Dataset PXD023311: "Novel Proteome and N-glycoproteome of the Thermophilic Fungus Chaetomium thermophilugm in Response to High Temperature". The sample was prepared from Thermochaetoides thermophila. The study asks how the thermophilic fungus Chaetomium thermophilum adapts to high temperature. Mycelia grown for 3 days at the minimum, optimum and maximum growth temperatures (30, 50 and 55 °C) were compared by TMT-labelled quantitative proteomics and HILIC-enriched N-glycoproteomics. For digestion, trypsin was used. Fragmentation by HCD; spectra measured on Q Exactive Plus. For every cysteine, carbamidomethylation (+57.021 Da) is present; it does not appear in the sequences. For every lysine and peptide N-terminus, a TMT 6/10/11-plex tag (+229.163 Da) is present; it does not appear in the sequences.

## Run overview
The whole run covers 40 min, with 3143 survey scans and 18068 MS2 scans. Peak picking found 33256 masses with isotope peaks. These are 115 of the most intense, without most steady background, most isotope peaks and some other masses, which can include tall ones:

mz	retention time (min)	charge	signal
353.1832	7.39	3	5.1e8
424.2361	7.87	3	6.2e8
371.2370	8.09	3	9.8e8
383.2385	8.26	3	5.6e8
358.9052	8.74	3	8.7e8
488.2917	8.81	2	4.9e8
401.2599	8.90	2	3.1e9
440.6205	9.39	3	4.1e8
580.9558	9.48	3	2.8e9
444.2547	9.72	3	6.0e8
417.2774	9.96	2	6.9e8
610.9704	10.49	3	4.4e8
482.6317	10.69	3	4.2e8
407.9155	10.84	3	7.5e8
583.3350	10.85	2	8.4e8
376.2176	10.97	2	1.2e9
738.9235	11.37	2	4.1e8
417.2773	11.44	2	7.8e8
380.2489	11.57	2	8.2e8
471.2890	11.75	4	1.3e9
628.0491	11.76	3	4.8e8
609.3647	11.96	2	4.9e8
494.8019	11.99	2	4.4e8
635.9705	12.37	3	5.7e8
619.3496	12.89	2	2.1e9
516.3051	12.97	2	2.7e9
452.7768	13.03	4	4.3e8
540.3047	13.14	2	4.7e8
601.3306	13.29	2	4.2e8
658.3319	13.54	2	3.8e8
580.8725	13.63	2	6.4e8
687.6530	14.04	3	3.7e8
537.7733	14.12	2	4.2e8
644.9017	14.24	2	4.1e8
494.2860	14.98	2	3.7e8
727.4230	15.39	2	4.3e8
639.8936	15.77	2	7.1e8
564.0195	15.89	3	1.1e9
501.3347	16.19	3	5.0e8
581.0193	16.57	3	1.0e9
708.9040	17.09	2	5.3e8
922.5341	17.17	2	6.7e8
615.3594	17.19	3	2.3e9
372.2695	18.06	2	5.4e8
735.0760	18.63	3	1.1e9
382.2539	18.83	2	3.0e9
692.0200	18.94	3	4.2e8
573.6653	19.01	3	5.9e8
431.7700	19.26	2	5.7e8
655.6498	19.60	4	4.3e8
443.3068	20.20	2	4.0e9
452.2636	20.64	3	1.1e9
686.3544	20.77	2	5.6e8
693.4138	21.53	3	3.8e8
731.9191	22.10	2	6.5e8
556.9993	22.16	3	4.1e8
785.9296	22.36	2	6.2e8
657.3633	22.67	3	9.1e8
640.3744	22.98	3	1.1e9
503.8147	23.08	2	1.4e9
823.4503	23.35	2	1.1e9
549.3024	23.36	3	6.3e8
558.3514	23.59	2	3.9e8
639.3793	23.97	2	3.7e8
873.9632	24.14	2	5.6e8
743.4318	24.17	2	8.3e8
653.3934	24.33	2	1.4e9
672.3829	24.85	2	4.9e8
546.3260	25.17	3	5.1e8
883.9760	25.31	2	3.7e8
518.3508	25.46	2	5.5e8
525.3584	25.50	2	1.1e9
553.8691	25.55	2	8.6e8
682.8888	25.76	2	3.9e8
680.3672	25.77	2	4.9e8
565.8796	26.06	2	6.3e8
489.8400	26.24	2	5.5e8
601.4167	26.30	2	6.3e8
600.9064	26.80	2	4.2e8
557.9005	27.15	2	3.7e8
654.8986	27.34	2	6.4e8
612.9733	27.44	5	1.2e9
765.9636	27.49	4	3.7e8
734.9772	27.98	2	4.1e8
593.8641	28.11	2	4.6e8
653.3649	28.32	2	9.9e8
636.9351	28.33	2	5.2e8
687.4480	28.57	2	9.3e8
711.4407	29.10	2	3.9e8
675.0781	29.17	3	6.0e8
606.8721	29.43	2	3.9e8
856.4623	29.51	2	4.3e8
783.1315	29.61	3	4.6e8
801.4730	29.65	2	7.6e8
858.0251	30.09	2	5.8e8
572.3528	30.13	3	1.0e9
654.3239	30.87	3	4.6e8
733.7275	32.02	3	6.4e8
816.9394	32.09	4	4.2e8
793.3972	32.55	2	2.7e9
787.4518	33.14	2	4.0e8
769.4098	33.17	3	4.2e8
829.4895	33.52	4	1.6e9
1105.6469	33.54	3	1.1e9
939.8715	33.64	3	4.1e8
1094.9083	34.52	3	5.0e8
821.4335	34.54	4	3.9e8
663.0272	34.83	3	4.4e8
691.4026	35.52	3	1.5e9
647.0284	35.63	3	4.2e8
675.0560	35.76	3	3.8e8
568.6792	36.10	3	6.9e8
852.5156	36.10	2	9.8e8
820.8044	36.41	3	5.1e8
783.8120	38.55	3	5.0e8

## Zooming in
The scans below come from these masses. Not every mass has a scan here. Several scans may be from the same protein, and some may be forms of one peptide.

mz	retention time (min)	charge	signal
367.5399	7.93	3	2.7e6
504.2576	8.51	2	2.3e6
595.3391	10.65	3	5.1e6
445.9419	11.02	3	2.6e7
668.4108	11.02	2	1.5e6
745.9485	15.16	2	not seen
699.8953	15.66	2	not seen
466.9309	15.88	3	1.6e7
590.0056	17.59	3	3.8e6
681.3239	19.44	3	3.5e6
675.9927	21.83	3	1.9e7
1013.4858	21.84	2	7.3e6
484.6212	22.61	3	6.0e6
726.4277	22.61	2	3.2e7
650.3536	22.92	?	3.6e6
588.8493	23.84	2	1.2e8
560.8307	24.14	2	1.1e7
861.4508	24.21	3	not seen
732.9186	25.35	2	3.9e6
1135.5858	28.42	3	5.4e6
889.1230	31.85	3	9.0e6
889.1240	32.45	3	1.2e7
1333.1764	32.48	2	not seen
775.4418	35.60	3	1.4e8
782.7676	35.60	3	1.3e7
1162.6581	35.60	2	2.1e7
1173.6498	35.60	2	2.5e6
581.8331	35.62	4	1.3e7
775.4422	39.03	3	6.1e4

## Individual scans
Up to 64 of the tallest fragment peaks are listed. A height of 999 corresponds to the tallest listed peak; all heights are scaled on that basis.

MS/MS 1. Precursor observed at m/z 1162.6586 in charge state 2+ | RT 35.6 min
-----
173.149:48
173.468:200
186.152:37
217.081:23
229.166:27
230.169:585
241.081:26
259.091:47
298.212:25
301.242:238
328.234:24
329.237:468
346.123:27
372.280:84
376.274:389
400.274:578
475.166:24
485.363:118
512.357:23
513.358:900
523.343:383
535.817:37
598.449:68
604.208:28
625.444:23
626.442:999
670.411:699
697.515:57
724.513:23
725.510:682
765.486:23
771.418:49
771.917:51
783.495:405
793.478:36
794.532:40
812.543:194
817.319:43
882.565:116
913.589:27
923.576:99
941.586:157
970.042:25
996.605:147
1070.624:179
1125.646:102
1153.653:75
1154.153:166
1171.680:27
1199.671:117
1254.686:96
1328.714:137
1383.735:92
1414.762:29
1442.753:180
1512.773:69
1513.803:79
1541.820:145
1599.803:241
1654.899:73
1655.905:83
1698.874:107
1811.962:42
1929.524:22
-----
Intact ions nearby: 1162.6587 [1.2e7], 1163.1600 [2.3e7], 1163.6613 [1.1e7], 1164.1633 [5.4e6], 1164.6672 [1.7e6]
Peak identities: 376.274 (y1+), 523.343 (y2+), 670.411 (y3+), 783.495 (y4+), 882.565 (y5+), 996.605 (y6+), 1125.646 (y7+), 1254.686 (y8+), 1383.735 (y9+), 1512.773 (y10+), 1599.803 (y11+), 1698.874 (y12+), 1811.962 (y13+), 329.237 (b1+), 400.274 (b2+), 513.358 (b3+), 626.442 (b4+), 725.510 (b5+), 812.543 (b6+), 941.586 (b7+), 1070.624 (b8+), 1199.671 (b9+), 1328.714 (b10+), 1442.753 (b11+), 1541.820 (b12+), 1654.899 (b13+), 765.486 (y4-H2O+), 794.532 (b6-H2O+), 923.576 (b7-H2O+), 301.242 (a1+), 372.280 (a2+), 485.363 (a3+), 598.449 (a4+), 697.515 (a5+), 913.589 (a7+), 1171.680 (a9+), 1414.762 (a11+), 1153.653 (precursor-H2O++), 1154.153 (precursor-NH3++), 217.081 (internal SE), 241.081 (internal EE-H2O), 259.091 (internal EE), 298.212 (internal ALL), 346.123 (internal SEE), 475.166 (internal SEEE), 230.169 (whole tag), 1655.905 (b13+ M+1)
Possible identities:
- VALLVSEEEENVIFFK 99%
Protein: Fructose-1,6-bisphosphatase (CTHT_0042460, G0SAJ0, Chaetomium thermophilum)

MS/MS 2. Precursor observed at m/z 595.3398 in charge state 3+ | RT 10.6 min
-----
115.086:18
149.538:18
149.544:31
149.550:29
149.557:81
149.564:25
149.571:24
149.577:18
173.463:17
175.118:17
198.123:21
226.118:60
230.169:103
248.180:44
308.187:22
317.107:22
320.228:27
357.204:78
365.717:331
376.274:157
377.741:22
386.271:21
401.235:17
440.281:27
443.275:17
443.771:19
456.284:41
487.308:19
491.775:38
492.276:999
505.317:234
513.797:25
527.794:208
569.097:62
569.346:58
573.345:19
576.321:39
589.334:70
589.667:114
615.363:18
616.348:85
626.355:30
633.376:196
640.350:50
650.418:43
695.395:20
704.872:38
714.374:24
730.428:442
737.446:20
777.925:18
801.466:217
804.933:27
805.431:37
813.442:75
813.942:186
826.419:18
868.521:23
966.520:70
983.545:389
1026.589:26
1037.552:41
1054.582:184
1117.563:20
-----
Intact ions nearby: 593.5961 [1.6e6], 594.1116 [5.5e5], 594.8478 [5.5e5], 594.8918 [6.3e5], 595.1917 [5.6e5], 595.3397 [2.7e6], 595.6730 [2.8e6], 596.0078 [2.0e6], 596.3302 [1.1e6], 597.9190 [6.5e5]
Peak identities: 376.274 (y1+), 505.317 (y2+), 633.376 (y3+), 730.428 (y4+), 365.717 (y4++), 801.466 (y5+), 401.235 (y5++), 1117.563 (y9+), 386.271 (b1+), 377.741 (b5++), 868.521 (b7+), 983.545 (b8+), 492.276 (b8++), 1054.582 (b9+), 527.794 (b9++), 576.321 (b10++), 640.350 (b11++), 704.872 (b12++), 487.308 (y2-H2O+), 615.363 (y3-H2O+), 616.348 (y3-NH3+), 308.187 (y3-H2O++), 357.204 (y4-NH3++), 440.281 (b2-NH3+), 650.418 (b4-NH3+), 737.446 (b5-NH3+), 966.520 (b8-NH3+), 1037.552 (b9-NH3+), 1026.589 (a9+), 589.334 (precursor-H2O+++), 589.667 (precursor-NH3+++), 198.123 (internal PQ-CO), 226.118 (internal PQ), 317.107 (internal SGGD), 230.169 (whole tag)
Possible identities:
- RAPLSGGDAPQEK 99%
Protein: Calcofluor white hypersensitive protein (CTHT_0020100, G0S388, Chaetomium thermophilum)

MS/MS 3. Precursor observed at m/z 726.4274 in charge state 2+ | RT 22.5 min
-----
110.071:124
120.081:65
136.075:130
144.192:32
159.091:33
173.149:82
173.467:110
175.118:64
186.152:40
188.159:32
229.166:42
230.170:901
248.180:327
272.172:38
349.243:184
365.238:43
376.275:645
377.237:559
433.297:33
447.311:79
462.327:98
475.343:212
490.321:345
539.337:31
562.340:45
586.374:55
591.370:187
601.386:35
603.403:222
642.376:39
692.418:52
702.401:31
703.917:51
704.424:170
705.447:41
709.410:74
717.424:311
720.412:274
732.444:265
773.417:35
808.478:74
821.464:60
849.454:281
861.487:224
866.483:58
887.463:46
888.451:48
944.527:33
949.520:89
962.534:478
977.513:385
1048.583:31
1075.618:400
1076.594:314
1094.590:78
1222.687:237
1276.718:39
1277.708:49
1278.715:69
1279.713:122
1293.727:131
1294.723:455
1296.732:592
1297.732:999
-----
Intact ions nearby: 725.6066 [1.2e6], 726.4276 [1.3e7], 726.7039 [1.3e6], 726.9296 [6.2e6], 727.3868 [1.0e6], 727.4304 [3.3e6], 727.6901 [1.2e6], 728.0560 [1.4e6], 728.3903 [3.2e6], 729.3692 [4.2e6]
Peak identities: 376.275 (y1+), 475.343 (y2+), 603.403 (y3+), 732.444 (y4+), 861.487 (y5+), 962.534 (y6+), 1075.618 (y7+), 377.237 (b1+), 490.321 (b2+), 591.370 (b3+), 720.412 (b4+), 849.454 (b5+), 977.513 (b6+), 586.374 (y3-NH3+), 944.527 (y6-H2O+), 702.401 (b4-H2O+), 349.243 (a1+), 462.327 (a2+), 692.418 (a4+), 821.464 (a5+), 949.520 (a6+), 717.424 (precursor-H2O++), 120.081 (imm. F), 230.170 (whole tag)
Possible identities:
- FLTEEQVK 99%
Protein: Fructose-1,6-bisphosphatase (CTHT_0042460, G0SAJ0, Chaetomium thermophilum)

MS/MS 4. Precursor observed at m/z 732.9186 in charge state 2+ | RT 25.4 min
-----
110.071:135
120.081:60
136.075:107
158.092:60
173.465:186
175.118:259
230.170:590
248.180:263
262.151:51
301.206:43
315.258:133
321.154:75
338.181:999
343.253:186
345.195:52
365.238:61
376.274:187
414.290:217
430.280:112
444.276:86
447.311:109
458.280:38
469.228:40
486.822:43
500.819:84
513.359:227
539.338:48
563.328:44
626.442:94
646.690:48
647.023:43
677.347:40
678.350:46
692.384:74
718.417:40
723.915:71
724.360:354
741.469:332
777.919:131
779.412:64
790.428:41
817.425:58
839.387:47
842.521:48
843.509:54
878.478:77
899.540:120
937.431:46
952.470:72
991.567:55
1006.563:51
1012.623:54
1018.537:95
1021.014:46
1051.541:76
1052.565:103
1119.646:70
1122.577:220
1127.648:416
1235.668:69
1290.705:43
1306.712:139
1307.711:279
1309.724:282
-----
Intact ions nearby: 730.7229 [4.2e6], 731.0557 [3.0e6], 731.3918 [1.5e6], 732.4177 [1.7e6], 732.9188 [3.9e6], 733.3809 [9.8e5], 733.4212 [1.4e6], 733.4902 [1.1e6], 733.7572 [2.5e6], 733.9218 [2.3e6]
Peak identities: 175.118 (y1+), 338.181 (y2+), 724.360 (y6+), 839.387 (y7+), 952.470 (y8+), 1051.541 (y9+), 1122.577 (y10+), 343.253 (b1+), 414.290 (b2+), 513.359 (b3+), 626.442 (b4+), 741.469 (b5+), 842.521 (b6+), 899.540 (b7+), 1012.623 (b8+), 1127.648 (b9+), 1290.705 (b10+), 158.092 (y1-NH3+), 321.154 (y2-NH3+), 315.258 (a1+), 723.915 (precursor-H2O++), 136.075 (imm. Y), 230.170 (whole tag)
Possible identities:
- IAVIDTGIDYR 99%
Protein: Serine-type endopeptidase-like protein (CTHT_0039850, G0S8P3, Chaetomium thermophilum)
Apparently also in the isolation window: DLYSAVLVAQR (2+), giving 458.280 (b2+), 779.412 (b5+), 843.509 (y8+), 878.478 (b6+), 991.567 (b7+), 1006.563 (y9+), 1119.646 (y10+)

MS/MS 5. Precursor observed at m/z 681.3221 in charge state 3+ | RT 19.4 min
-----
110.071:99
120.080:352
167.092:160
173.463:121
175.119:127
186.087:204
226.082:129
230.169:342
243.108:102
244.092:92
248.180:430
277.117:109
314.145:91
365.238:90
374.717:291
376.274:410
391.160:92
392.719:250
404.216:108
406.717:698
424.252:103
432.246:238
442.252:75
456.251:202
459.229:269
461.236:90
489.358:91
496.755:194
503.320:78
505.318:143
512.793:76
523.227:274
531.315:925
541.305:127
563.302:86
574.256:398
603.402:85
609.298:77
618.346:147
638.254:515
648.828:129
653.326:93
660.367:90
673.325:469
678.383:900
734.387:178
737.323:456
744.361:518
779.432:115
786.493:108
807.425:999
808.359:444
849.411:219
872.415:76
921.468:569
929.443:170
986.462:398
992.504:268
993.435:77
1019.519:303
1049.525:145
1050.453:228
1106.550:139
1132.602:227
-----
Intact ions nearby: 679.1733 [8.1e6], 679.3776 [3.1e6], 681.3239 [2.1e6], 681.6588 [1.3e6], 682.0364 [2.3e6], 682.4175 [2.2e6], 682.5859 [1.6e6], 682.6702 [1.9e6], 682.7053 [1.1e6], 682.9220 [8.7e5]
Peak identities: 175.119 (y1+), 523.227 (y4+), 638.254 (y5+), 737.323 (y6+), 808.359 (y7+), 993.435 (y9+), 1050.453 (y10+), 432.246 (b2+), 531.315 (b3+), 678.383 (b4+), 807.425 (b5+), 921.468 (b6+), 992.504 (b7+), 1049.525 (b8+), 1106.550 (b9+), 459.229 (y4-CH4SO+), 574.256 (y5-CH4SO+), 673.325 (y6-CH4SO+), 744.361 (y7-CH4SO+), 872.415 (y8-CH4SO+), 929.443 (y9-CH4SO+), 986.462 (y10-CH4SO+), 660.367 (b4-H2O+), 503.320 (a3+), 779.432 (a5+), 186.087 (internal NA), 226.082 (internal EN-H2O), 243.108 (internal NAG), 244.092 (internal EN), 277.117 (internal FE), 314.145 (internal AGGQ), 391.160 (internal FEN), 120.080 (imm. F), 230.169 (whole tag)
Possible identities:
- AMVFENAGGQAVDSNM(+15.99)R 99%
Protein: Fructose-1,6-bisphosphatase (CTHT_0042460, G0SAJ0, Chaetomium thermophilum)

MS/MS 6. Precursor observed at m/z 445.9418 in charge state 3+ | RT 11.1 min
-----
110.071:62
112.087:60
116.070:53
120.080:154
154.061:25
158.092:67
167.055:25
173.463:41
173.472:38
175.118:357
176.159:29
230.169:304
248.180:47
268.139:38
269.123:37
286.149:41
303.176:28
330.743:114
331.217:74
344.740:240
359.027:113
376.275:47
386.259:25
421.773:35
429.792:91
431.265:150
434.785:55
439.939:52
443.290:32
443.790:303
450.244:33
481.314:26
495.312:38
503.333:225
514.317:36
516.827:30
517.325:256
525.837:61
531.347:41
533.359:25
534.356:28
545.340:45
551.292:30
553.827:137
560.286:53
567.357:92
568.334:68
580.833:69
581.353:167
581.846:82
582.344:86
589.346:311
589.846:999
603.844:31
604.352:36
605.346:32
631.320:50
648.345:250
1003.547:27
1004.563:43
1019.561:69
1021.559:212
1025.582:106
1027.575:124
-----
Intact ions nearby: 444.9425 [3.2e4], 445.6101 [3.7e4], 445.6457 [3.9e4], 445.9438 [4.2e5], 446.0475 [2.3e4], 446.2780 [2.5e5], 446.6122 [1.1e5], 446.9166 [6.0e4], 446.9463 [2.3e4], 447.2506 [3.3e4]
Peak identities: 175.118 (y1+), 303.176 (y2+), 450.244 (y3+), 551.292 (y4+), 648.345 (y5+), 331.217 (b1+), 344.740 (b2++), 443.790 (b4++), 517.325 (b5++), 581.353 (b6++), 158.092 (y1-NH3+), 286.149 (y2-NH3+), 631.320 (y5-NH3+), 434.785 (b4-H2O++), 439.939 (precursor-H2O+++), 112.087 (imm. R-NH3), 120.080 (imm. F), 230.169 (whole tag)
Possible identities:
- TKPTFQR 99%
Protein: Zn(2)-C6 fungal-type domain-containing protein (CTHT_0050850, G0SD53, Chaetomium thermophilum)

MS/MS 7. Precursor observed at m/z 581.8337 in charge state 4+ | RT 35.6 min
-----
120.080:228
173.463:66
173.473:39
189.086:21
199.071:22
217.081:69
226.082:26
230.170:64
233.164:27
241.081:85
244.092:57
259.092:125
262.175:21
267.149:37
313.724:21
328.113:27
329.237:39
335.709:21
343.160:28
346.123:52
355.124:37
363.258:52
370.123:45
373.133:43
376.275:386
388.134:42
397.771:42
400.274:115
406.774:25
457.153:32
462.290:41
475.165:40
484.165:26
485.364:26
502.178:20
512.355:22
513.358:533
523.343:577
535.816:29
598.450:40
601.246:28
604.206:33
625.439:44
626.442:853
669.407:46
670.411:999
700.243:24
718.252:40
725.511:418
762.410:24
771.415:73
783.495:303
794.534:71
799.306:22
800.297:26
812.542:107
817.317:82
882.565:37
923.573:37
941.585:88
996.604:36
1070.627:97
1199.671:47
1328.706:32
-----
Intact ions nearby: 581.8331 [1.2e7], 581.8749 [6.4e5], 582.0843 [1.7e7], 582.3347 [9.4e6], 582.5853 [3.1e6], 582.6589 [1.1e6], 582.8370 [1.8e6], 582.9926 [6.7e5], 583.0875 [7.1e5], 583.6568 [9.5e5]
The same neutral mass as scan 1, at another charge and at about the same time. The peaks in common include that scan's b9+, b10+, y1+, y2+, y3+, y4+, y5+ and y6+.
Peak identities: 376.275 (y1+), 523.343 (y2+), 262.175 (y2++), 670.411 (y3+), 335.709 (y3++), 783.495 (y4+), 882.565 (y5+), 996.604 (y6+), 329.237 (b1+), 400.274 (b2+), 513.358 (b3+), 626.442 (b4+), 725.511 (b5+), 812.542 (b6+), 941.585 (b7+), 1070.627 (b8+), 1199.671 (b9+), 1328.706 (b10+), 794.534 (b6-H2O+), 923.573 (b7-H2O+), 485.364 (a3+), 598.450 (a4+), 189.086 (internal SE-CO), 199.071 (internal SE-H2O), 217.081 (internal SE), 226.082 (internal EN-H2O), 241.081 (internal EE-H2O), 244.092 (internal EN), 259.092 (internal EE), 328.113 (internal SEE-H2O), 343.160 (internal ENV), 346.123 (internal SEE), 355.124 (internal EEN-H2O), 370.123 (internal EEE-H2O), 373.133 (internal EEN), 388.134 (internal EEE), 475.165 (internal SEEE), 502.178 (internal EEEN), 120.080 (imm. F), 230.170 (whole tag)
Possible identities:
- VALLVSEEEENVIFFK 99%
Protein: Fructose-1,6-bisphosphatase (CTHT_0042460, G0SAJ0, Chaetomium thermophilum)

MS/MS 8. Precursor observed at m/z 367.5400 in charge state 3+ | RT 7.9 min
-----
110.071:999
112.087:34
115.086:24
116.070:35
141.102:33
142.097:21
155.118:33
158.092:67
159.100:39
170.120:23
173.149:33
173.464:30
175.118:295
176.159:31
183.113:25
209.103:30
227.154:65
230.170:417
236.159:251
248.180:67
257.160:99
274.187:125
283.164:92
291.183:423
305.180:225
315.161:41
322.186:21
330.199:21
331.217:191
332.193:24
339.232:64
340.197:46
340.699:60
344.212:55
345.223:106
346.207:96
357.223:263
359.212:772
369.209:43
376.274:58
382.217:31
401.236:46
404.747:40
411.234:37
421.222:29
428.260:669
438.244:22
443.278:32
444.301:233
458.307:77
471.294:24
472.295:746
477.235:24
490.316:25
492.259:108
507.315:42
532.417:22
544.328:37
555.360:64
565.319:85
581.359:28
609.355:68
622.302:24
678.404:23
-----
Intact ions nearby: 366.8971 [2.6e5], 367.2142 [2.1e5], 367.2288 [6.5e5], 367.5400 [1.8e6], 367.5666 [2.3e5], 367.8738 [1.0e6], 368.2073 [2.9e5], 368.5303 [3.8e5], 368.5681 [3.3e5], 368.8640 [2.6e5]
Peak identities: 175.118 (y1+), 274.187 (y2+), 421.222 (y3+), 492.259 (y4+), 315.161 (y5++), 359.212 (b1+), 472.295 (b2+), 609.355 (b3+), 305.180 (b3++), 340.699 (b4++), 158.092 (y1-NH3+), 257.160 (y2-NH3+), 357.223 (y3-CH4SO+), 428.260 (y4-CH4SO+), 565.319 (y5-CH4SO+), 283.164 (y5-CH4SO++), 678.404 (y6-CH4SO+), 331.217 (a1+), 444.301 (a2+), 581.359 (a3+), 346.207 (precursor-CH4SO+++), 209.103 (internal HA), 322.186 (internal LHA), 110.071 (imm. H), 112.087 (imm. R-NH3), 230.170 (whole tag)
Possible identities:
- ELHAM(+15.99)VR 99%
Protein: Zn(2)-C6 fungal-type domain-containing protein (CTHT_0050850, G0SD53, Chaetomium thermophilum)

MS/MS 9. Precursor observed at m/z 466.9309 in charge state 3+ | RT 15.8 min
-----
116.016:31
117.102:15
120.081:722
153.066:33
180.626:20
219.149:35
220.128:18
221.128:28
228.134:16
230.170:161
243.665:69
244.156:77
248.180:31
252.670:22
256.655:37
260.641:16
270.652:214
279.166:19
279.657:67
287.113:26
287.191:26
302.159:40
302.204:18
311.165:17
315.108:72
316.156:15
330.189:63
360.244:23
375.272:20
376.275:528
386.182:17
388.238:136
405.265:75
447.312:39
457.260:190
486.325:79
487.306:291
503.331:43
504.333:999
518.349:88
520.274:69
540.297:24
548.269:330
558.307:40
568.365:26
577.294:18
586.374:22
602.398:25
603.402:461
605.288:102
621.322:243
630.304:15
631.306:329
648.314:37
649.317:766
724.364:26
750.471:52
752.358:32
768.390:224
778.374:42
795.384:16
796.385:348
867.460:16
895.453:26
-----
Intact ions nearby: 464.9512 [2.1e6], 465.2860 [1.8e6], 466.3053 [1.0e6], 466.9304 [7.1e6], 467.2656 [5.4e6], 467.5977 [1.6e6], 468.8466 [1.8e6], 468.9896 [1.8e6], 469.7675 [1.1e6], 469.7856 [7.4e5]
Peak identities: 376.275 (y1+), 504.333 (y2+), 252.670 (y2++), 603.402 (y3+), 302.204 (y3++), 750.471 (y4+), 287.191 (b1+), 388.238 (b2+), 548.269 (b3+), 649.317 (b4+), 796.385 (b5+), 895.453 (b6+), 486.325 (y2-H2O+), 487.306 (y2-NH3+), 244.156 (y2-NH3++), 586.374 (y3-NH3+), 631.306 (b4-H2O+), 778.374 (b5-H2O+), 360.244 (a2+), 520.274 (a3+), 621.322 (a4+), 768.390 (a5+), 867.460 (a6+), 228.134 (internal VQ), 120.081 (imm. F), 230.170 (whole tag)
Possible identities:
- GTCTFVQK 99%
Protein: Serine-type endopeptidase-like protein (CTHT_0039850, G0S8P3, Chaetomium thermophilum)

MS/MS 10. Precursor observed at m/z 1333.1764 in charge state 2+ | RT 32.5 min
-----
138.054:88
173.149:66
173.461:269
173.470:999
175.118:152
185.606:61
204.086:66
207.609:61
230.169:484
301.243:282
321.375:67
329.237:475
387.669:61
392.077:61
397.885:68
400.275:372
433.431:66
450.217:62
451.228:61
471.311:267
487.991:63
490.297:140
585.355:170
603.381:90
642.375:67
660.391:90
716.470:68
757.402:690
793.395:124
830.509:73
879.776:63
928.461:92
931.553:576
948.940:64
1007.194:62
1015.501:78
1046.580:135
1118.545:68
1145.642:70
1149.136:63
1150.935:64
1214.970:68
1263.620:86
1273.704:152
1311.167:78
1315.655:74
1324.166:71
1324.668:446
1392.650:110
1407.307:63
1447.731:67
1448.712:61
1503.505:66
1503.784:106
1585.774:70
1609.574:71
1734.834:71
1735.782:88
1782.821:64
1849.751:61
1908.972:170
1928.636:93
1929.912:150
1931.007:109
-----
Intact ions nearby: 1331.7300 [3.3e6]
Peak identities: 175.118 (y1+), 490.297 (y4+), 603.381 (y5+), 716.470 (y6+), 830.509 (y7+), 931.553 (y8+), 1046.580 (y9+), 1145.642 (y10+), 1273.704 (y11+), 1503.784 (y13+), 1908.972 (y17+), 329.237 (b1+), 400.275 (b2+), 471.311 (b3+), 585.355 (b4+), 642.375 (b5+), 757.402 (b6+), 928.461 (b8+), 1015.501 (b9+), 1263.620 (b11+), 1392.650 (b12+), 301.243 (a1+), 1324.166 (precursor-H2O++), 1324.668 (precursor-NH3++), 230.169 (whole tag)
Possible identities:
- VAANGN(+0.98)GNSFTEQVDTNIITLTR 99%
Protein: Fructose-1,6-bisphosphatase (CTHT_0042460, G0SAJ0, Chaetomium thermophilum)

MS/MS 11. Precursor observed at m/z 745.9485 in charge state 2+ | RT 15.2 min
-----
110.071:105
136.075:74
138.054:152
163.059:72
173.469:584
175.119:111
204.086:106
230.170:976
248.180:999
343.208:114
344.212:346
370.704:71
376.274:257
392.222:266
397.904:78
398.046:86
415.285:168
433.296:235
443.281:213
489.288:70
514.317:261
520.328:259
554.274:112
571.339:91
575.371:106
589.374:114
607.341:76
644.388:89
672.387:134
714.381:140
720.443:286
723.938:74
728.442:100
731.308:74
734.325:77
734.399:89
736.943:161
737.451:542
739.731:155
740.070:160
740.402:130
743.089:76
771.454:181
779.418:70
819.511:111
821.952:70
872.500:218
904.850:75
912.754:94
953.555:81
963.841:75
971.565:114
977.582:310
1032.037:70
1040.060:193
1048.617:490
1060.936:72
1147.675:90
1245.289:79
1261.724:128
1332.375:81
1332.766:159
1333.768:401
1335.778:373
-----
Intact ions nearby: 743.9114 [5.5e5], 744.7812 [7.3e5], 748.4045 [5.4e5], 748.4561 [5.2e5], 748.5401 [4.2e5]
Peak identities: 376.274 (y1+), 433.296 (y2+), 520.328 (y3+), 720.443 (y5+), 819.511 (y6+), 977.582 (y8+), 1048.617 (y9+), 1147.675 (y10+), 344.212 (b1+), 443.281 (b2+), 514.317 (b3+), 571.339 (b4+), 672.387 (b5+), 771.454 (b6+), 872.500 (b7+), 971.565 (b8+), 953.555 (b8-H2O+), 415.285 (a2+), 644.388 (a5+), 736.943 (precursor-H2O++), 230.170 (whole tag)
Possible identities:
- NVAGTVTVSGK 99%
Protein: Serine-type endopeptidase-like protein (CTHT_0039850, G0S8P3, Chaetomium thermophilum)

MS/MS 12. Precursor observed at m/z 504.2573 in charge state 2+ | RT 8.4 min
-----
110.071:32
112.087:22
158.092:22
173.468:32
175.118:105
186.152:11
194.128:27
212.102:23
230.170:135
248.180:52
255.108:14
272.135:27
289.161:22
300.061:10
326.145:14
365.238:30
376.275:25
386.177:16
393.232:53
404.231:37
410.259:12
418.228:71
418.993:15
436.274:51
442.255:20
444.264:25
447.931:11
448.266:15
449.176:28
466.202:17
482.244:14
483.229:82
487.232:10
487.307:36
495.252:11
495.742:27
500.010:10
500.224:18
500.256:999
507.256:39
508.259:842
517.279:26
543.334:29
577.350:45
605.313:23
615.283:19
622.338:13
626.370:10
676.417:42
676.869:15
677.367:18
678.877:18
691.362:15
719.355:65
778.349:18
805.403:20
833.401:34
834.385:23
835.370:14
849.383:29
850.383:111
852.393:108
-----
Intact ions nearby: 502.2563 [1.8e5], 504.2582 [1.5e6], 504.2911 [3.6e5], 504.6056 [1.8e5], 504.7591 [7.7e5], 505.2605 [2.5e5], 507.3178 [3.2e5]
Peak identities: nothing assigned
Possible identities: none found

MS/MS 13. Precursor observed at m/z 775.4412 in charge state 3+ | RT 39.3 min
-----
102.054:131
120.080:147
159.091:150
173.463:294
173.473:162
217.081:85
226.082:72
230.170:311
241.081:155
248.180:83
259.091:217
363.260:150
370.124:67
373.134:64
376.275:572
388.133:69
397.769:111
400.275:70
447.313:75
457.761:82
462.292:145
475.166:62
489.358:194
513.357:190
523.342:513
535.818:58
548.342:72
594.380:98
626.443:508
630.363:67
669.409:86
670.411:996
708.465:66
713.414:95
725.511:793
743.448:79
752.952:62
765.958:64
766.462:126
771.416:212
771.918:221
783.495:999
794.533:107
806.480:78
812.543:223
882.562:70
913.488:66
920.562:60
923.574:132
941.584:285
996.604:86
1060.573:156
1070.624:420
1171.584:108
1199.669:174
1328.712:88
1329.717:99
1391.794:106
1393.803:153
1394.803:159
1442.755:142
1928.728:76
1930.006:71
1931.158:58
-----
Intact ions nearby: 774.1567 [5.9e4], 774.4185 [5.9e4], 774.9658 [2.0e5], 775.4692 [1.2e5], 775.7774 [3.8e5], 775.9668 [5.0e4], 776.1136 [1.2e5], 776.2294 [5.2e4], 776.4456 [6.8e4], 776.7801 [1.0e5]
The same neutral mass as scan 1, in a different charge state, but 4 min later. Recurring here: scan 1's b10+, b11+, y1+, y2+, y3+, y4+, y5+ and y6+.
Peak identities: 376.275 (y1+), 523.342 (y2+), 670.411 (y3+), 783.495 (y4+), 882.562 (y5+), 996.604 (y6+), 400.275 (b2+), 513.357 (b3+), 626.443 (b4+), 725.511 (b5+), 812.543 (b6+), 941.584 (b7+), 1070.624 (b8+), 1199.669 (b9+), 1328.712 (b10+), 1442.755 (b11+), 766.462 (y4-NH3+), 794.533 (b6-H2O+), 923.574 (b7-H2O+), 217.081 (internal SE), 241.081 (internal EE-H2O), 259.091 (internal EE), 370.124 (internal EEE-H2O), 373.134 (internal EEN), 388.133 (internal EEE), 475.166 (internal SEEE), 102.054 (imm. E), 120.080 (imm. F), 230.170 (whole tag), 1329.717 (b10+ M+1)
Possible identities:
- VALLVSEEEENVIFFK 99%
Protein: Fructose-1,6-bisphosphatase (CTHT_0042460, G0SAJ0, Chaetomium thermophilum)
Apparently also in the isolation window: GTIEITTDIK (2+), giving 489.358 (y2+), 630.363 (b4+), 743.448 (b5+), 806.480 (y5+), 1060.573 (b8+)

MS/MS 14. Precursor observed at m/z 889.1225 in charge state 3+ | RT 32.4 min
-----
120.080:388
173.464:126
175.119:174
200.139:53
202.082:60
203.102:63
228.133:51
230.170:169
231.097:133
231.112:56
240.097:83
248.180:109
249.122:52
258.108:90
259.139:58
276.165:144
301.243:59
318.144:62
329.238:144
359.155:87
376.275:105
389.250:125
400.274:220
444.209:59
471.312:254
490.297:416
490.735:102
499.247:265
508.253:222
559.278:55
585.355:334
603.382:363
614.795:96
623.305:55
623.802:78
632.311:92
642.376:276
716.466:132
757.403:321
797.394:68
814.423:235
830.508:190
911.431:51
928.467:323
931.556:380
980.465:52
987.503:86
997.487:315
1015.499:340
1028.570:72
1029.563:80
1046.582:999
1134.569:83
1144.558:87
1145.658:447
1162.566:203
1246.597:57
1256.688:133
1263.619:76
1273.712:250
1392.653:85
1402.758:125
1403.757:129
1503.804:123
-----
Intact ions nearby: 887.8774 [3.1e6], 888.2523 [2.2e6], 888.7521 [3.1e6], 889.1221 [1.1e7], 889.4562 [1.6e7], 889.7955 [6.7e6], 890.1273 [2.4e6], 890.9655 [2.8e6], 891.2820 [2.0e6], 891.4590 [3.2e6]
The same neutral mass as scan 10, in a different charge state and at about the same time. The peaks in common include that scan's y5+, y6+, y7+, y8+, y9+, y10+, y11+ and y13+.
Peak identities: 175.119 (y1+), 276.165 (y2+), 389.250 (y3+), 490.297 (y4+), 603.382 (y5+), 716.466 (y6+), 830.508 (y7+), 931.556 (y8+), 1046.582 (y9+), 1145.658 (y10+), 1273.712 (y11+), 1402.758 (y12+), 1503.804 (y13+), 329.238 (b1+), 400.274 (b2+), 471.312 (b3+), 585.355 (b4+), 642.376 (b5+), 757.403 (b6+), 814.423 (b7+), 928.467 (b8+), 1015.499 (b9+), 1162.566 (b10+), 1263.619 (b11+), 1392.653 (b12+), 259.139 (y2-NH3+), 1028.570 (y9-H2O+), 1029.563 (y9-NH3+), 1256.688 (y11-NH3+), 797.394 (b7-NH3+), 997.487 (b9-H2O+), 1144.558 (b10-H2O+), 1246.597 (b11-NH3+), 301.243 (a1+), 987.503 (a9+), 1134.569 (a10+), 200.139 (internal QV-CO), 202.082 (internal NS), 203.102 (internal TE-CO), 228.133 (internal QV), 231.097 (internal TE), 231.112 (internal FT-H2O), 240.097 (internal EQ-H2O), 249.122 (internal FT), 258.108 (internal EQ), 359.155 (internal TEQ), 444.209 (internal QVDT), 120.080 (imm. F), 230.170 (whole tag), 1403.757 (y12+ M+1)
Possible identities:
- VAANGN(+0.98)GNSFTEQVDTNIITLTR 99%
Protein: Fructose-1,6-bisphosphatase (CTHT_0042460, G0SAJ0, Chaetomium thermophilum)

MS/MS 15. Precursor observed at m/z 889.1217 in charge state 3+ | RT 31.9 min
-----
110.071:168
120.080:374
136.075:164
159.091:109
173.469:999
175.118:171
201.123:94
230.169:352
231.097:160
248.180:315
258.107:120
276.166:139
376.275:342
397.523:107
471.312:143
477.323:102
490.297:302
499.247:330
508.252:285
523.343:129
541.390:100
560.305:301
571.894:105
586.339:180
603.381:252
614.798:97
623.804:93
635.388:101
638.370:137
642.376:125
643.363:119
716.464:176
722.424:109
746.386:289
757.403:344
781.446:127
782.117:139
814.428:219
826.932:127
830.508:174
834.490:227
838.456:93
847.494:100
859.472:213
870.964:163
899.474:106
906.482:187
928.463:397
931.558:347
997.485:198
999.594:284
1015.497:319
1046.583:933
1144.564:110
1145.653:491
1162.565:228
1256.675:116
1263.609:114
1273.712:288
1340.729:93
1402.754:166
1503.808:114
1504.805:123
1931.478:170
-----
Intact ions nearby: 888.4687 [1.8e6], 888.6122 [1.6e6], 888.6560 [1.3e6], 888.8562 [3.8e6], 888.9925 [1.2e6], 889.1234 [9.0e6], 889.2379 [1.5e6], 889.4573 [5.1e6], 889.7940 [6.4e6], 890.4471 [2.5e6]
Same precursor as scan 14. A modification may sit on another residue here, which would move the fragments between the two sites. Shared peaks include that scan's y6+, y7+, y8+, y9+, y10+, y11+, y12+ and y13+.
Peak identities: 175.118 (y1+), 276.166 (y2+), 490.297 (y4+), 603.381 (y5+), 716.464 (y6+), 830.508 (y7+), 931.558 (y8+), 1046.583 (y9+), 1145.653 (y10+), 1273.712 (y11+), 1402.754 (y12+), 1503.808 (y13+), 471.312 (b3+), 586.339 (b4+), 643.363 (b5+), 757.403 (b6+), 814.428 (b7+), 928.463 (b8+), 1015.497 (b9+), 1162.565 (b10+), 1263.609 (b11+), 1256.675 (y11-NH3+), 997.485 (b9-H2O+), 1144.564 (b10-H2O+), 231.097 (internal TE), 258.107 (internal EQ), 120.080 (imm. F), 230.169 (whole tag), 1504.805 (y13+ M+1)
Possible identities:
- VAAN(+0.98)GNGNSFTEQVDTNIITLTR 95%
Protein: Fructose-1,6-bisphosphatase (CTHT_0042460, G0SAJ0, Chaetomium thermophilum)

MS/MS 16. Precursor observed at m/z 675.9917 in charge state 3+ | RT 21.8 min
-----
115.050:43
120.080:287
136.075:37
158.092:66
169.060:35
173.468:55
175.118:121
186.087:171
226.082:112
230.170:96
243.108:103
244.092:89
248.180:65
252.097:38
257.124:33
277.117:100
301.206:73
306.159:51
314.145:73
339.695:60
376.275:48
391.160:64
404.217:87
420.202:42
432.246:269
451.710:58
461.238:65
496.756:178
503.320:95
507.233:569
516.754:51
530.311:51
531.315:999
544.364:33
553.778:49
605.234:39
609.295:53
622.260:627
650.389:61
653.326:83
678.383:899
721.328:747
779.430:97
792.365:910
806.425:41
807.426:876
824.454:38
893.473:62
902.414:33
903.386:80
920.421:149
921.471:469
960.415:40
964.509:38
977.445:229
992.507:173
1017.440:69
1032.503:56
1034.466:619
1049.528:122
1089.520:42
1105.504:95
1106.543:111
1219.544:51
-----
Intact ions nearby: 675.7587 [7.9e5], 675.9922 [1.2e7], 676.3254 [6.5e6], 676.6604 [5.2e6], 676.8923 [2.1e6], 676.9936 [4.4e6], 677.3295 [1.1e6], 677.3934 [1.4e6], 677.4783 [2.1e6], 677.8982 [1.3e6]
Relative to scan 5, the neutral mass is about 15.99 Da lighter. Shared peaks include that scan's b3+, b4+, b5+, b6+, b7+, b8+, b9+ and y1+. Moved by the same mass: that scan's y4+ to 507.233, y5+ to 622.260, y6+ to 721.328, y7+ to 792.365, y9+ to 977.445.
Peak identities: 175.118 (y1+), 306.159 (y2+), 420.202 (y3+), 507.233 (y4+), 622.260 (y5+), 721.328 (y6+), 792.365 (y7+), 920.421 (y8+), 977.445 (y9+), 1034.466 (y10+), 1105.504 (y11+), 1219.544 (y12+), 301.206 (b1+), 432.246 (b2+), 531.315 (b3+), 678.383 (b4+), 807.426 (b5+), 921.471 (b6+), 992.507 (b7+), 1049.528 (b8+), 1106.543 (b9+), 158.092 (y1-NH3+), 605.234 (y5-NH3+), 902.414 (y8-H2O+), 451.710 (y8-H2O++), 960.415 (y9-NH3+), 1017.440 (y10-NH3+), 1032.503 (b8-NH3+), 1089.520 (b9-NH3+), 503.320 (a3+), 650.389 (a4+), 779.430 (a5+), 893.473 (a6+), 964.509 (a7+), 115.050 (internal GG), 186.087 (internal NA), 226.082 (internal EN-H2O), 243.108 (internal NAG), 244.092 (internal EN), 257.124 (internal GQA), 277.117 (internal FE), 314.145 (internal AGGQ), 391.160 (internal FEN), 120.080 (imm. F), 230.170 (whole tag)
Possible identities:
- AMVFENAGGQAVDSNMR 99%
Protein: Fructose-1,6-bisphosphatase (CTHT_0042460, G0SAJ0, Chaetomium thermophilum)

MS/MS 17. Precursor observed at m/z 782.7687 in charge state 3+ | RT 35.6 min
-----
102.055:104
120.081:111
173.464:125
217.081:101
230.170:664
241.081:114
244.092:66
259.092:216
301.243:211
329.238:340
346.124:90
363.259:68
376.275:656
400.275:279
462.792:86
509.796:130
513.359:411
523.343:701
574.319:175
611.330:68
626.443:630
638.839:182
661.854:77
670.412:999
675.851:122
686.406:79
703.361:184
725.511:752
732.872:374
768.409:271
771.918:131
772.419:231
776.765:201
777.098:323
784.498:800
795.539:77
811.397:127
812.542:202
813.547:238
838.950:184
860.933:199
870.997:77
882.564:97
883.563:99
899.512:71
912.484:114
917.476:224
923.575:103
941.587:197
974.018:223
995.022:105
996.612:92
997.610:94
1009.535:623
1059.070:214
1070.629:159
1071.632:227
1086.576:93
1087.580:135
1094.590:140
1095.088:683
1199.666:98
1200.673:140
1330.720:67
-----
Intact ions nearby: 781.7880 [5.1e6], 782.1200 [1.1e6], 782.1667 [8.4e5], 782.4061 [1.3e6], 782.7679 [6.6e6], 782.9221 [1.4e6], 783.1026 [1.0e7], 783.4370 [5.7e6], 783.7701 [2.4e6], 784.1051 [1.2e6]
Relative to scan 7, this peptide measures about 21.98 Da heavier. Recurring here: that scan's b7+, b8+, b9+, y1+, y2+, y3+, y5+ and y6+.
Peak identities: 376.275 (y1+), 523.343 (y2+), 670.412 (y3+), 882.564 (y5+), 996.612 (y6+), 574.319 (y7++), 638.839 (y8++), 703.361 (y9++), 811.397 (y11++), 860.933 (y12++), 917.476 (y13++), 974.018 (y14++), 1009.535 (y15++), 329.238 (b1+), 400.275 (b2+), 513.359 (b3+), 626.443 (b4+), 725.511 (b5+), 812.542 (b6+), 941.587 (b7+), 1070.629 (b8+), 1199.666 (b9+), 923.575 (b7-H2O+), 301.243 (a1+), 776.765 (precursor-H2O+++), 777.098 (precursor-NH3+++), 217.081 (internal SE), 241.081 (internal EE-H2O), 259.092 (internal EE), 346.124 (internal SEE), 102.055 (imm. E), 120.081 (imm. F), 230.170 (whole tag), 883.563 (y5+ M+1), 997.610 (y6+ M+1), 1200.673 (b9+ M+1)
Possible identities:
- VALLVSEEEENVIFFK with a sodium ion in place of a proton (+21.982 Da) (unlocalised) 90%
Protein: Fructose-1,6-bisphosphatase (CTHT_0042460, G0SAJ0, Chaetomium thermophilum)

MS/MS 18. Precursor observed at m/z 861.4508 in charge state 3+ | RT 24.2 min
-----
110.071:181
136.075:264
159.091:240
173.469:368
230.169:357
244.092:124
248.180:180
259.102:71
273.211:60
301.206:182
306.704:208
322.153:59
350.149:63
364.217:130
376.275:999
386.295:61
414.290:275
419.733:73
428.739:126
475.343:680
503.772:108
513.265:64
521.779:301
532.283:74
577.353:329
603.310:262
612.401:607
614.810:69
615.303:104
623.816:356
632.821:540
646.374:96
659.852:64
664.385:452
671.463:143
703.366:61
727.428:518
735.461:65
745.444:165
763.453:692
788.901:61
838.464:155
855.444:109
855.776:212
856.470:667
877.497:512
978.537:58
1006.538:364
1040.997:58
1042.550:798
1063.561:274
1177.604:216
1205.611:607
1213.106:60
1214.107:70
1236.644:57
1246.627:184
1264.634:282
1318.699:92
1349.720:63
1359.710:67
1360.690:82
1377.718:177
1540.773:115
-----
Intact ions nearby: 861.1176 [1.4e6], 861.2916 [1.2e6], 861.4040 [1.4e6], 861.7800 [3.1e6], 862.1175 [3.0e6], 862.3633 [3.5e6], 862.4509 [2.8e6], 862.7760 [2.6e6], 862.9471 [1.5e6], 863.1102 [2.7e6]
Peak identities: 376.275 (y1+), 475.343 (y2+), 612.401 (y3+), 306.704 (y3++), 727.428 (y4+), 364.217 (y4++), 856.470 (y5+), 428.739 (y5++), 1042.550 (y6+), 521.779 (y6++), 1205.611 (y7+), 603.310 (y7++), 1318.699 (y8+), 659.852 (y8++), 703.366 (y9++), 788.901 (y11++), 301.206 (b1+), 414.290 (b2+), 577.353 (b3+), 664.385 (b4+), 763.453 (b5+), 877.497 (b6+), 1006.538 (b7+), 1063.561 (b8+), 1177.604 (b9+), 1264.634 (b10+), 1377.718 (b11+), 1540.773 (b12+), 838.464 (y5-H2O+), 419.733 (y5-H2O++), 513.265 (y6-NH3++), 646.374 (b4-H2O+), 745.444 (b5-H2O+), 1246.627 (b10-H2O+), 1359.710 (b11-H2O+), 1360.690 (b11-NH3+), 273.211 (a1+), 386.295 (a2+), 735.461 (a5+), 978.537 (a7+), 1236.644 (a10+), 1349.720 (a11+), 855.444 (precursor-H2O+++), 855.776 (precursor-NH3+++), 244.092 (internal NE), 259.102 (internal GNS), 322.153 (internal YW-CO), 350.149 (internal YW), 110.071 (imm. H), 136.075 (imm. Y), 159.091 (imm. W), 230.169 (whole tag)
Possible identities:
- AIYSVNEGNSLYWEDHVK 90%
Protein: Fructose-1,6-bisphosphatase (CTHT_0042460, G0SAJ0, Chaetomium thermophilum)

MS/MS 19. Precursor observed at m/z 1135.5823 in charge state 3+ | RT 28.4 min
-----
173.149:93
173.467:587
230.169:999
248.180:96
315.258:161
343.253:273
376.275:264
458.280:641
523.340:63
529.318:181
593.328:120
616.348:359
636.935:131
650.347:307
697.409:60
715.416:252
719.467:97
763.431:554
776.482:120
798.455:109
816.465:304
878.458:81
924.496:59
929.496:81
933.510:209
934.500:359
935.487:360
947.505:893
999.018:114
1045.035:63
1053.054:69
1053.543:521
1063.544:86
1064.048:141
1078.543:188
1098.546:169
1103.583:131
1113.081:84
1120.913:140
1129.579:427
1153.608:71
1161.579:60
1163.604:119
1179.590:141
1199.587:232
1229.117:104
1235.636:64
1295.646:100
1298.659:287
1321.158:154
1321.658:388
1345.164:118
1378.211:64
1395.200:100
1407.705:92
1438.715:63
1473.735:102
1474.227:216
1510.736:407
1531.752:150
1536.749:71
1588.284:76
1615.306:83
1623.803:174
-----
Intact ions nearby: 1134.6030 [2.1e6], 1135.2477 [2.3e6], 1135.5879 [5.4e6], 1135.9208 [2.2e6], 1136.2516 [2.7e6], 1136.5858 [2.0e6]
Peak identities: 376.275 (y1+), 593.328 (y3+), 650.347 (y4+), 763.431 (y5+), 878.458 (y6+), 935.487 (y7+), 1098.546 (y8+), 1199.587 (y9+), 1298.659 (y10+), 1510.736 (y12+), 934.500 (y13++), 999.018 (y14++), 1063.544 (y15++), 1113.081 (y16++), 1163.604 (y17++), 1229.117 (y18++), 1345.164 (y20++), 1473.735 (y23++), 343.253 (b1+), 458.280 (b2+), 529.318 (b3+), 616.348 (b4+), 715.416 (b5+), 816.465 (b6+), 947.505 (b7+), 1078.543 (b8+), 1179.590 (b9+), 1407.705 (b11+), 1536.749 (b12+), 1053.543 (b15++), 1153.608 (b17++), 1321.158 (b20++), 697.409 (b5-H2O+), 798.455 (b6-H2O+), 929.496 (b7-H2O+), 1161.579 (b9-H2O+), 1045.035 (b15-NH3++), 315.258 (a1+), 1129.579 (precursor-NH3+++), 230.169 (whole tag), 1064.048 (y15++ M+1), 1321.658 (b20++ M+1), 1474.227 (y23++ M+1)
Possible identities:
- IDASVTMMTVEEKPDVTYGDIGGCK isolated at M+1 99%
Protein: 26S proteasome regulatory subunit 7 homolog (CTHT_0054470, G0SBR1, Chaetomium thermophilum)

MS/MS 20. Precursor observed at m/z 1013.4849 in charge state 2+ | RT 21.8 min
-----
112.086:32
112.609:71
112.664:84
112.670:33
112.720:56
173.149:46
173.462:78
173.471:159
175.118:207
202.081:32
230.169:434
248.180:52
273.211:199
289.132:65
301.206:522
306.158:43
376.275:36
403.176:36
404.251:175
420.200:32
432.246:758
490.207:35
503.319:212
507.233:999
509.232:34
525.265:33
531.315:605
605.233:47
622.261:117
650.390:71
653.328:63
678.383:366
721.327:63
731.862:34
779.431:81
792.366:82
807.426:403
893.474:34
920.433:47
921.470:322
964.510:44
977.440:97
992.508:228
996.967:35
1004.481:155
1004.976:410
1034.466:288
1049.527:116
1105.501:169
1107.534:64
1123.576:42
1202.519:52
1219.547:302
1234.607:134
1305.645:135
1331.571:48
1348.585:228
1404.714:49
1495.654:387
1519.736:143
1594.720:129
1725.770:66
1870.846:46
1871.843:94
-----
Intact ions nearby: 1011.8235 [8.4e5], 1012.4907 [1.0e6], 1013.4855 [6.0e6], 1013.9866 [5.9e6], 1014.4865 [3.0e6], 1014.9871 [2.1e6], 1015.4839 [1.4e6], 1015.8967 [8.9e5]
The same neutral mass as scan 16, in a different charge state and at about the same time. Recurring here: scan 16's y4+, y5+, y6+, y7+, y9+, y10+, y11+ and y12+.
Peak identities: 175.118 (y1+), 306.158 (y2+), 420.200 (y3+), 507.233 (y4+), 622.261 (y5+), 721.327 (y6+), 792.366 (y7+), 977.440 (y9+), 1034.466 (y10+), 1105.501 (y11+), 1219.547 (y12+), 1348.585 (y13+), 1495.654 (y14+), 1594.720 (y15+), 1725.770 (y16+), 301.206 (b1+), 432.246 (b2+), 531.315 (b3+), 678.383 (b4+), 807.426 (b5+), 921.470 (b6+), 992.508 (b7+), 1049.527 (b8+), 1234.607 (b10+), 1305.645 (b11+), 1404.714 (b12+), 1519.736 (b13+), 289.132 (y2-NH3+), 403.176 (y3-NH3+), 490.207 (y4-NH3+), 605.233 (y5-NH3+), 1202.519 (y12-NH3+), 1331.571 (y13-NH3+), 273.211 (a1+), 404.251 (a2+), 503.319 (a3+), 650.390 (a4+), 779.431 (a5+), 893.474 (a6+), 964.510 (a7+), 1004.481 (precursor-H2O++), 1004.976 (precursor-NH3++), 202.081 (internal SN), 112.086 (imm. R-NH3), 230.169 (whole tag)
Possible identities:
- AMVFENAGGQAVDSNMR 99%
Protein: Fructose-1,6-bisphosphatase (CTHT_0042460, G0SAJ0, Chaetomium thermophilum)

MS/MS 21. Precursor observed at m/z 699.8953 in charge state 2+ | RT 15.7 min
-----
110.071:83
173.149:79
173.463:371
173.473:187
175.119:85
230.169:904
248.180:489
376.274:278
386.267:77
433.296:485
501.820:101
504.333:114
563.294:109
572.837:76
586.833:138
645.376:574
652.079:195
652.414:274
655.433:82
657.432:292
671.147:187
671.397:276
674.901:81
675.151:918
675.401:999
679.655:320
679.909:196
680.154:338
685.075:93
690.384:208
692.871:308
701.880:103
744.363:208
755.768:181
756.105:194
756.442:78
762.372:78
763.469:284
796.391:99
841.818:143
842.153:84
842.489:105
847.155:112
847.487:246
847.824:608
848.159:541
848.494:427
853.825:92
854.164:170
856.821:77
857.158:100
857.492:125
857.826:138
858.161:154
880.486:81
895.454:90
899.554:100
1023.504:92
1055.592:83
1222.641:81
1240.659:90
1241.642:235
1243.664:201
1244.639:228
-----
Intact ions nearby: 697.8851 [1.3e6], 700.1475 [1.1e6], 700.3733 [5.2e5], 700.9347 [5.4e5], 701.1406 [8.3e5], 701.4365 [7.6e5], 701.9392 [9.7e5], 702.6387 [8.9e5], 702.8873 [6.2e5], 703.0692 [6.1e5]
Same neutral mass as scan 9, at another charge and at about the same time. Shared peaks include scan 9's b5+, b6+, y1+ and y2+.
Peak identities: 376.274 (y1+), 504.333 (y2+), 796.391 (b5+), 895.454 (b6+), 1023.504 (b7+), 230.169 (whole tag)
Possible identities:
- GTCTFVQK 85%
Protein: Serine-type endopeptidase-like protein (CTHT_0039850, G0S8P3, Chaetomium thermophilum)

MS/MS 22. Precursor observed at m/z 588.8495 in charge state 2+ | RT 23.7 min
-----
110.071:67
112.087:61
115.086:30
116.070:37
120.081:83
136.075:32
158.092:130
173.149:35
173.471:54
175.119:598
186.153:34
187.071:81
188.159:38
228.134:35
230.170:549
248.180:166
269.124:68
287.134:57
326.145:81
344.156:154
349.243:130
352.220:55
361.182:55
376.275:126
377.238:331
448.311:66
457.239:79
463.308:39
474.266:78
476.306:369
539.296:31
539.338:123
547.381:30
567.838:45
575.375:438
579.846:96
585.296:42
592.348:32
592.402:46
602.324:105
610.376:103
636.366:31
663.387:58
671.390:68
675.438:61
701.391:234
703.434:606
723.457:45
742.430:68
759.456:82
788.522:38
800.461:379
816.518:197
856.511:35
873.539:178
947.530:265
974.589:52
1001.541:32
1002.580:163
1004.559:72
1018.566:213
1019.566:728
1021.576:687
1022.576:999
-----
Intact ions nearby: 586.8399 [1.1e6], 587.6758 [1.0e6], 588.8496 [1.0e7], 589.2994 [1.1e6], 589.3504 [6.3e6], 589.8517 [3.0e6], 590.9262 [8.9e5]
Peak identities: 175.119 (y1+), 361.182 (y3+), 474.266 (y4+), 602.324 (y5+), 701.391 (y6+), 800.461 (y7+), 377.238 (b1+), 476.306 (b2+), 575.375 (b3+), 703.434 (b4+), 816.518 (b5+), 873.539 (b6+), 1002.580 (b7+), 158.092 (y1-NH3+), 287.134 (y2-NH3+), 344.156 (y3-NH3+), 457.239 (y4-NH3+), 585.296 (y5-NH3+), 856.511 (b6-NH3+), 349.243 (a1+), 448.311 (a2+), 547.381 (a3+), 675.438 (a4+), 788.522 (a5+), 974.589 (a7+), 579.846 (precursor-H2O++), 187.071 (internal GE), 228.134 (internal VQ), 112.087 (imm. R-NH3), 120.081 (imm. F), 230.170 (whole tag)
Possible identities:
- FVVQLGER 99%
Protein: 26S proteasome regulatory subunit 7 homolog (CTHT_0054470, G0SBR1, Chaetomium thermophilum)

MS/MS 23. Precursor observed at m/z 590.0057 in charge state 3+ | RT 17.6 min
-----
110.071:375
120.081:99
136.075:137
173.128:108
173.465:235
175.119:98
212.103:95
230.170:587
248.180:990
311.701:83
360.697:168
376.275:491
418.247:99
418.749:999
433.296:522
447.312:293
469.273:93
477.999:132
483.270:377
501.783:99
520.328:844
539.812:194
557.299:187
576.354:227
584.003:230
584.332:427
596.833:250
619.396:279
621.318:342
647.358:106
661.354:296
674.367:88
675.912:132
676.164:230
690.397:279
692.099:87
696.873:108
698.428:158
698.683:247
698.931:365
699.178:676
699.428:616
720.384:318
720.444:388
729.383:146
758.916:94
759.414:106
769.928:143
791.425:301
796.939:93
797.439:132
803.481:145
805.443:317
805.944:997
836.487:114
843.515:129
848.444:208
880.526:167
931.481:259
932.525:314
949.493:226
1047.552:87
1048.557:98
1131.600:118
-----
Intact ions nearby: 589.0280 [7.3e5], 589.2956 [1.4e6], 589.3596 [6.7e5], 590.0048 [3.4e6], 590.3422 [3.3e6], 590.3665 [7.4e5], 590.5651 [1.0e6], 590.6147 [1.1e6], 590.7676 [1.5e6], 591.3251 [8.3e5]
Relative to scan 11, the neutral mass is about 277.11 Da heavier. The peaks in common include that scan's y1+, y2+, y3+ and y5+. Moved by the same mass: scan 11's b1+ to 621.318 (b3+ here), b2+ to 720.384 (b4+ here), b3+ to 791.425 (b5+ here), b4+ to 848.444 (b6+ here), b5+ to 949.493 (b7+ here).
Peak identities: 376.275 (y1+), 433.296 (y2+), 520.328 (y3+), 619.396 (y4+), 720.444 (y5+), 621.318 (b3+), 720.384 (b4+), 791.425 (b5+), 848.444 (b6+), 949.493 (b7+), 1048.557 (b8+), 931.481 (b7-H2O+), 1131.600 (b9-H2O+), 584.003 (precursor-H2O+++), 584.332 (precursor-NH3+++), 136.075 (imm. Y), 230.170 (whole tag)
Possible identities:
- YNNVAGTVTVSGK 99%
Protein: Serine-type endopeptidase-like protein (CTHT_0039850, G0S8P3, Chaetomium thermophilum)

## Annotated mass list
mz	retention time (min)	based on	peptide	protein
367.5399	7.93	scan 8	ELHAM(+15.99)VR	Zn(2)-C6 fungal-type domain-containing protein (G0SD53)
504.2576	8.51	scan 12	unassigned	-
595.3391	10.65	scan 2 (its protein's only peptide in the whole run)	RAPLSGGDAPQEK	Calcofluor white hypersensitive protein (G0S388) (rests on one peptide)
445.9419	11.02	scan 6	TKPTFQR	Zn(2)-C6 fungal-type domain-containing protein (G0SD53)
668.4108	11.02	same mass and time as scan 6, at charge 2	TKPTFQR	Zn(2)-C6 fungal-type domain-containing protein (G0SD53)
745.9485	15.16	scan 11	NVAGTVTVSGK	Serine-type endopeptidase-like protein (G0S8P3)
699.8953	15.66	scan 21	GTCTFVQK	Serine-type endopeptidase-like protein (G0S8P3)
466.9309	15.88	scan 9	GTCTFVQK	Serine-type endopeptidase-like protein (G0S8P3)
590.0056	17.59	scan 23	YNNVAGTVTVSGK	Serine-type endopeptidase-like protein (G0S8P3)
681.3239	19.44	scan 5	AMVFENAGGQAVDSNM(+15.99)R	Fructose-1,6-bisphosphatase (G0SAJ0)
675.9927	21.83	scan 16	AMVFENAGGQAVDSNMR	Fructose-1,6-bisphosphatase (G0SAJ0)
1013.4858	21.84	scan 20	AMVFENAGGQAVDSNMR	Fructose-1,6-bisphosphatase (G0SAJ0)
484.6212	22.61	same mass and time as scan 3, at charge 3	FLTEEQVK	Fructose-1,6-bisphosphatase (G0SAJ0)
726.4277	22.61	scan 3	FLTEEQVK	Fructose-1,6-bisphosphatase (G0SAJ0)
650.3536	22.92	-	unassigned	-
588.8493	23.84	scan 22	FVVQLGER	26S proteasome regulatory subunit 7 homolog (G0SBR1)
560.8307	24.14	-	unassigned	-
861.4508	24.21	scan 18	AIYSVNEGNSLYWEDHVK	Fructose-1,6-bisphosphatase (G0SAJ0)
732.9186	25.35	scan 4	IAVIDTGIDYR	Serine-type endopeptidase-like protein (G0S8P3)
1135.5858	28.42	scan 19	IDASVTMMTVEEKPDVTYGDIGGCK isolated at M+1	26S proteasome regulatory subunit 7 homolog (G0SBR1)
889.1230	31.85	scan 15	VAAN(+0.98)GNGNSFTEQVDTNIITLTR	Fructose-1,6-bisphosphatase (G0SAJ0)
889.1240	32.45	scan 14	VAANGN(+0.98)GNSFTEQVDTNIITLTR	Fructose-1,6-bisphosphatase (G0SAJ0)
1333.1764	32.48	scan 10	VAANGN(+0.98)GNSFTEQVDTNIITLTR	Fructose-1,6-bisphosphatase (G0SAJ0)
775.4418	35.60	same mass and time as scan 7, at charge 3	VALLVSEEEENVIFFK	Fructose-1,6-bisphosphatase (G0SAJ0)
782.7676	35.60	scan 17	VALLVSEEEENVIFFK + a sodium ion in place of a proton (+21.982 Da) (site open)	Fructose-1,6-bisphosphatase (G0SAJ0)
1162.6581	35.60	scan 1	VALLVSEEEENVIFFK	Fructose-1,6-bisphosphatase (G0SAJ0)
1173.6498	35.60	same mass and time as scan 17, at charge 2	VALLVSEEEENVIFFK and a sodium ion in place of a proton (+21.982 Da), position not fixed by the fragments	Fructose-1,6-bisphosphatase (G0SAJ0)
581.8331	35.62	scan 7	VALLVSEEEENVIFFK	Fructose-1,6-bisphosphatase (G0SAJ0)
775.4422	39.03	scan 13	VALLVSEEEENVIFFK	Fructose-1,6-bisphosphatase (G0SAJ0)

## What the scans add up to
- Scans 1, 3, 5, 7, 10, 13, 14, 15, 16, 17, 18 and 20: 5 peptides of Fructose-1,6-bisphosphatase (CTHT_0042460, G0SAJ0, Chaetomium thermophilum). These scans cover residues 2-32, 101-116, 218-235 and 297-313 of its 354 residues.
- Scans 4, 9, 11, 21 and 23: 4 peptides of Serine-type endopeptidase-like protein (CTHT_0039850, G0S8P3, Chaetomium thermophilum). These scans cover residues 157-167, 404-411 and 426-438 of its 919 residues.
- Scans 6 and 8: 2 peptides of Zn(2)-C6 fungal-type domain-containing protein (CTHT_0050850, G0SD53, Chaetomium thermophilum). These scans cover residues 513-519 and 574-580 of its 1236 residues.
- Scans 19 and 22: 2 peptides of 26S proteasome regulatory subunit 7 homolog (CTHT_0054470, G0SBR1, Chaetomium thermophilum). These scans cover residues 123-130 and 159-183 of its 435 residues.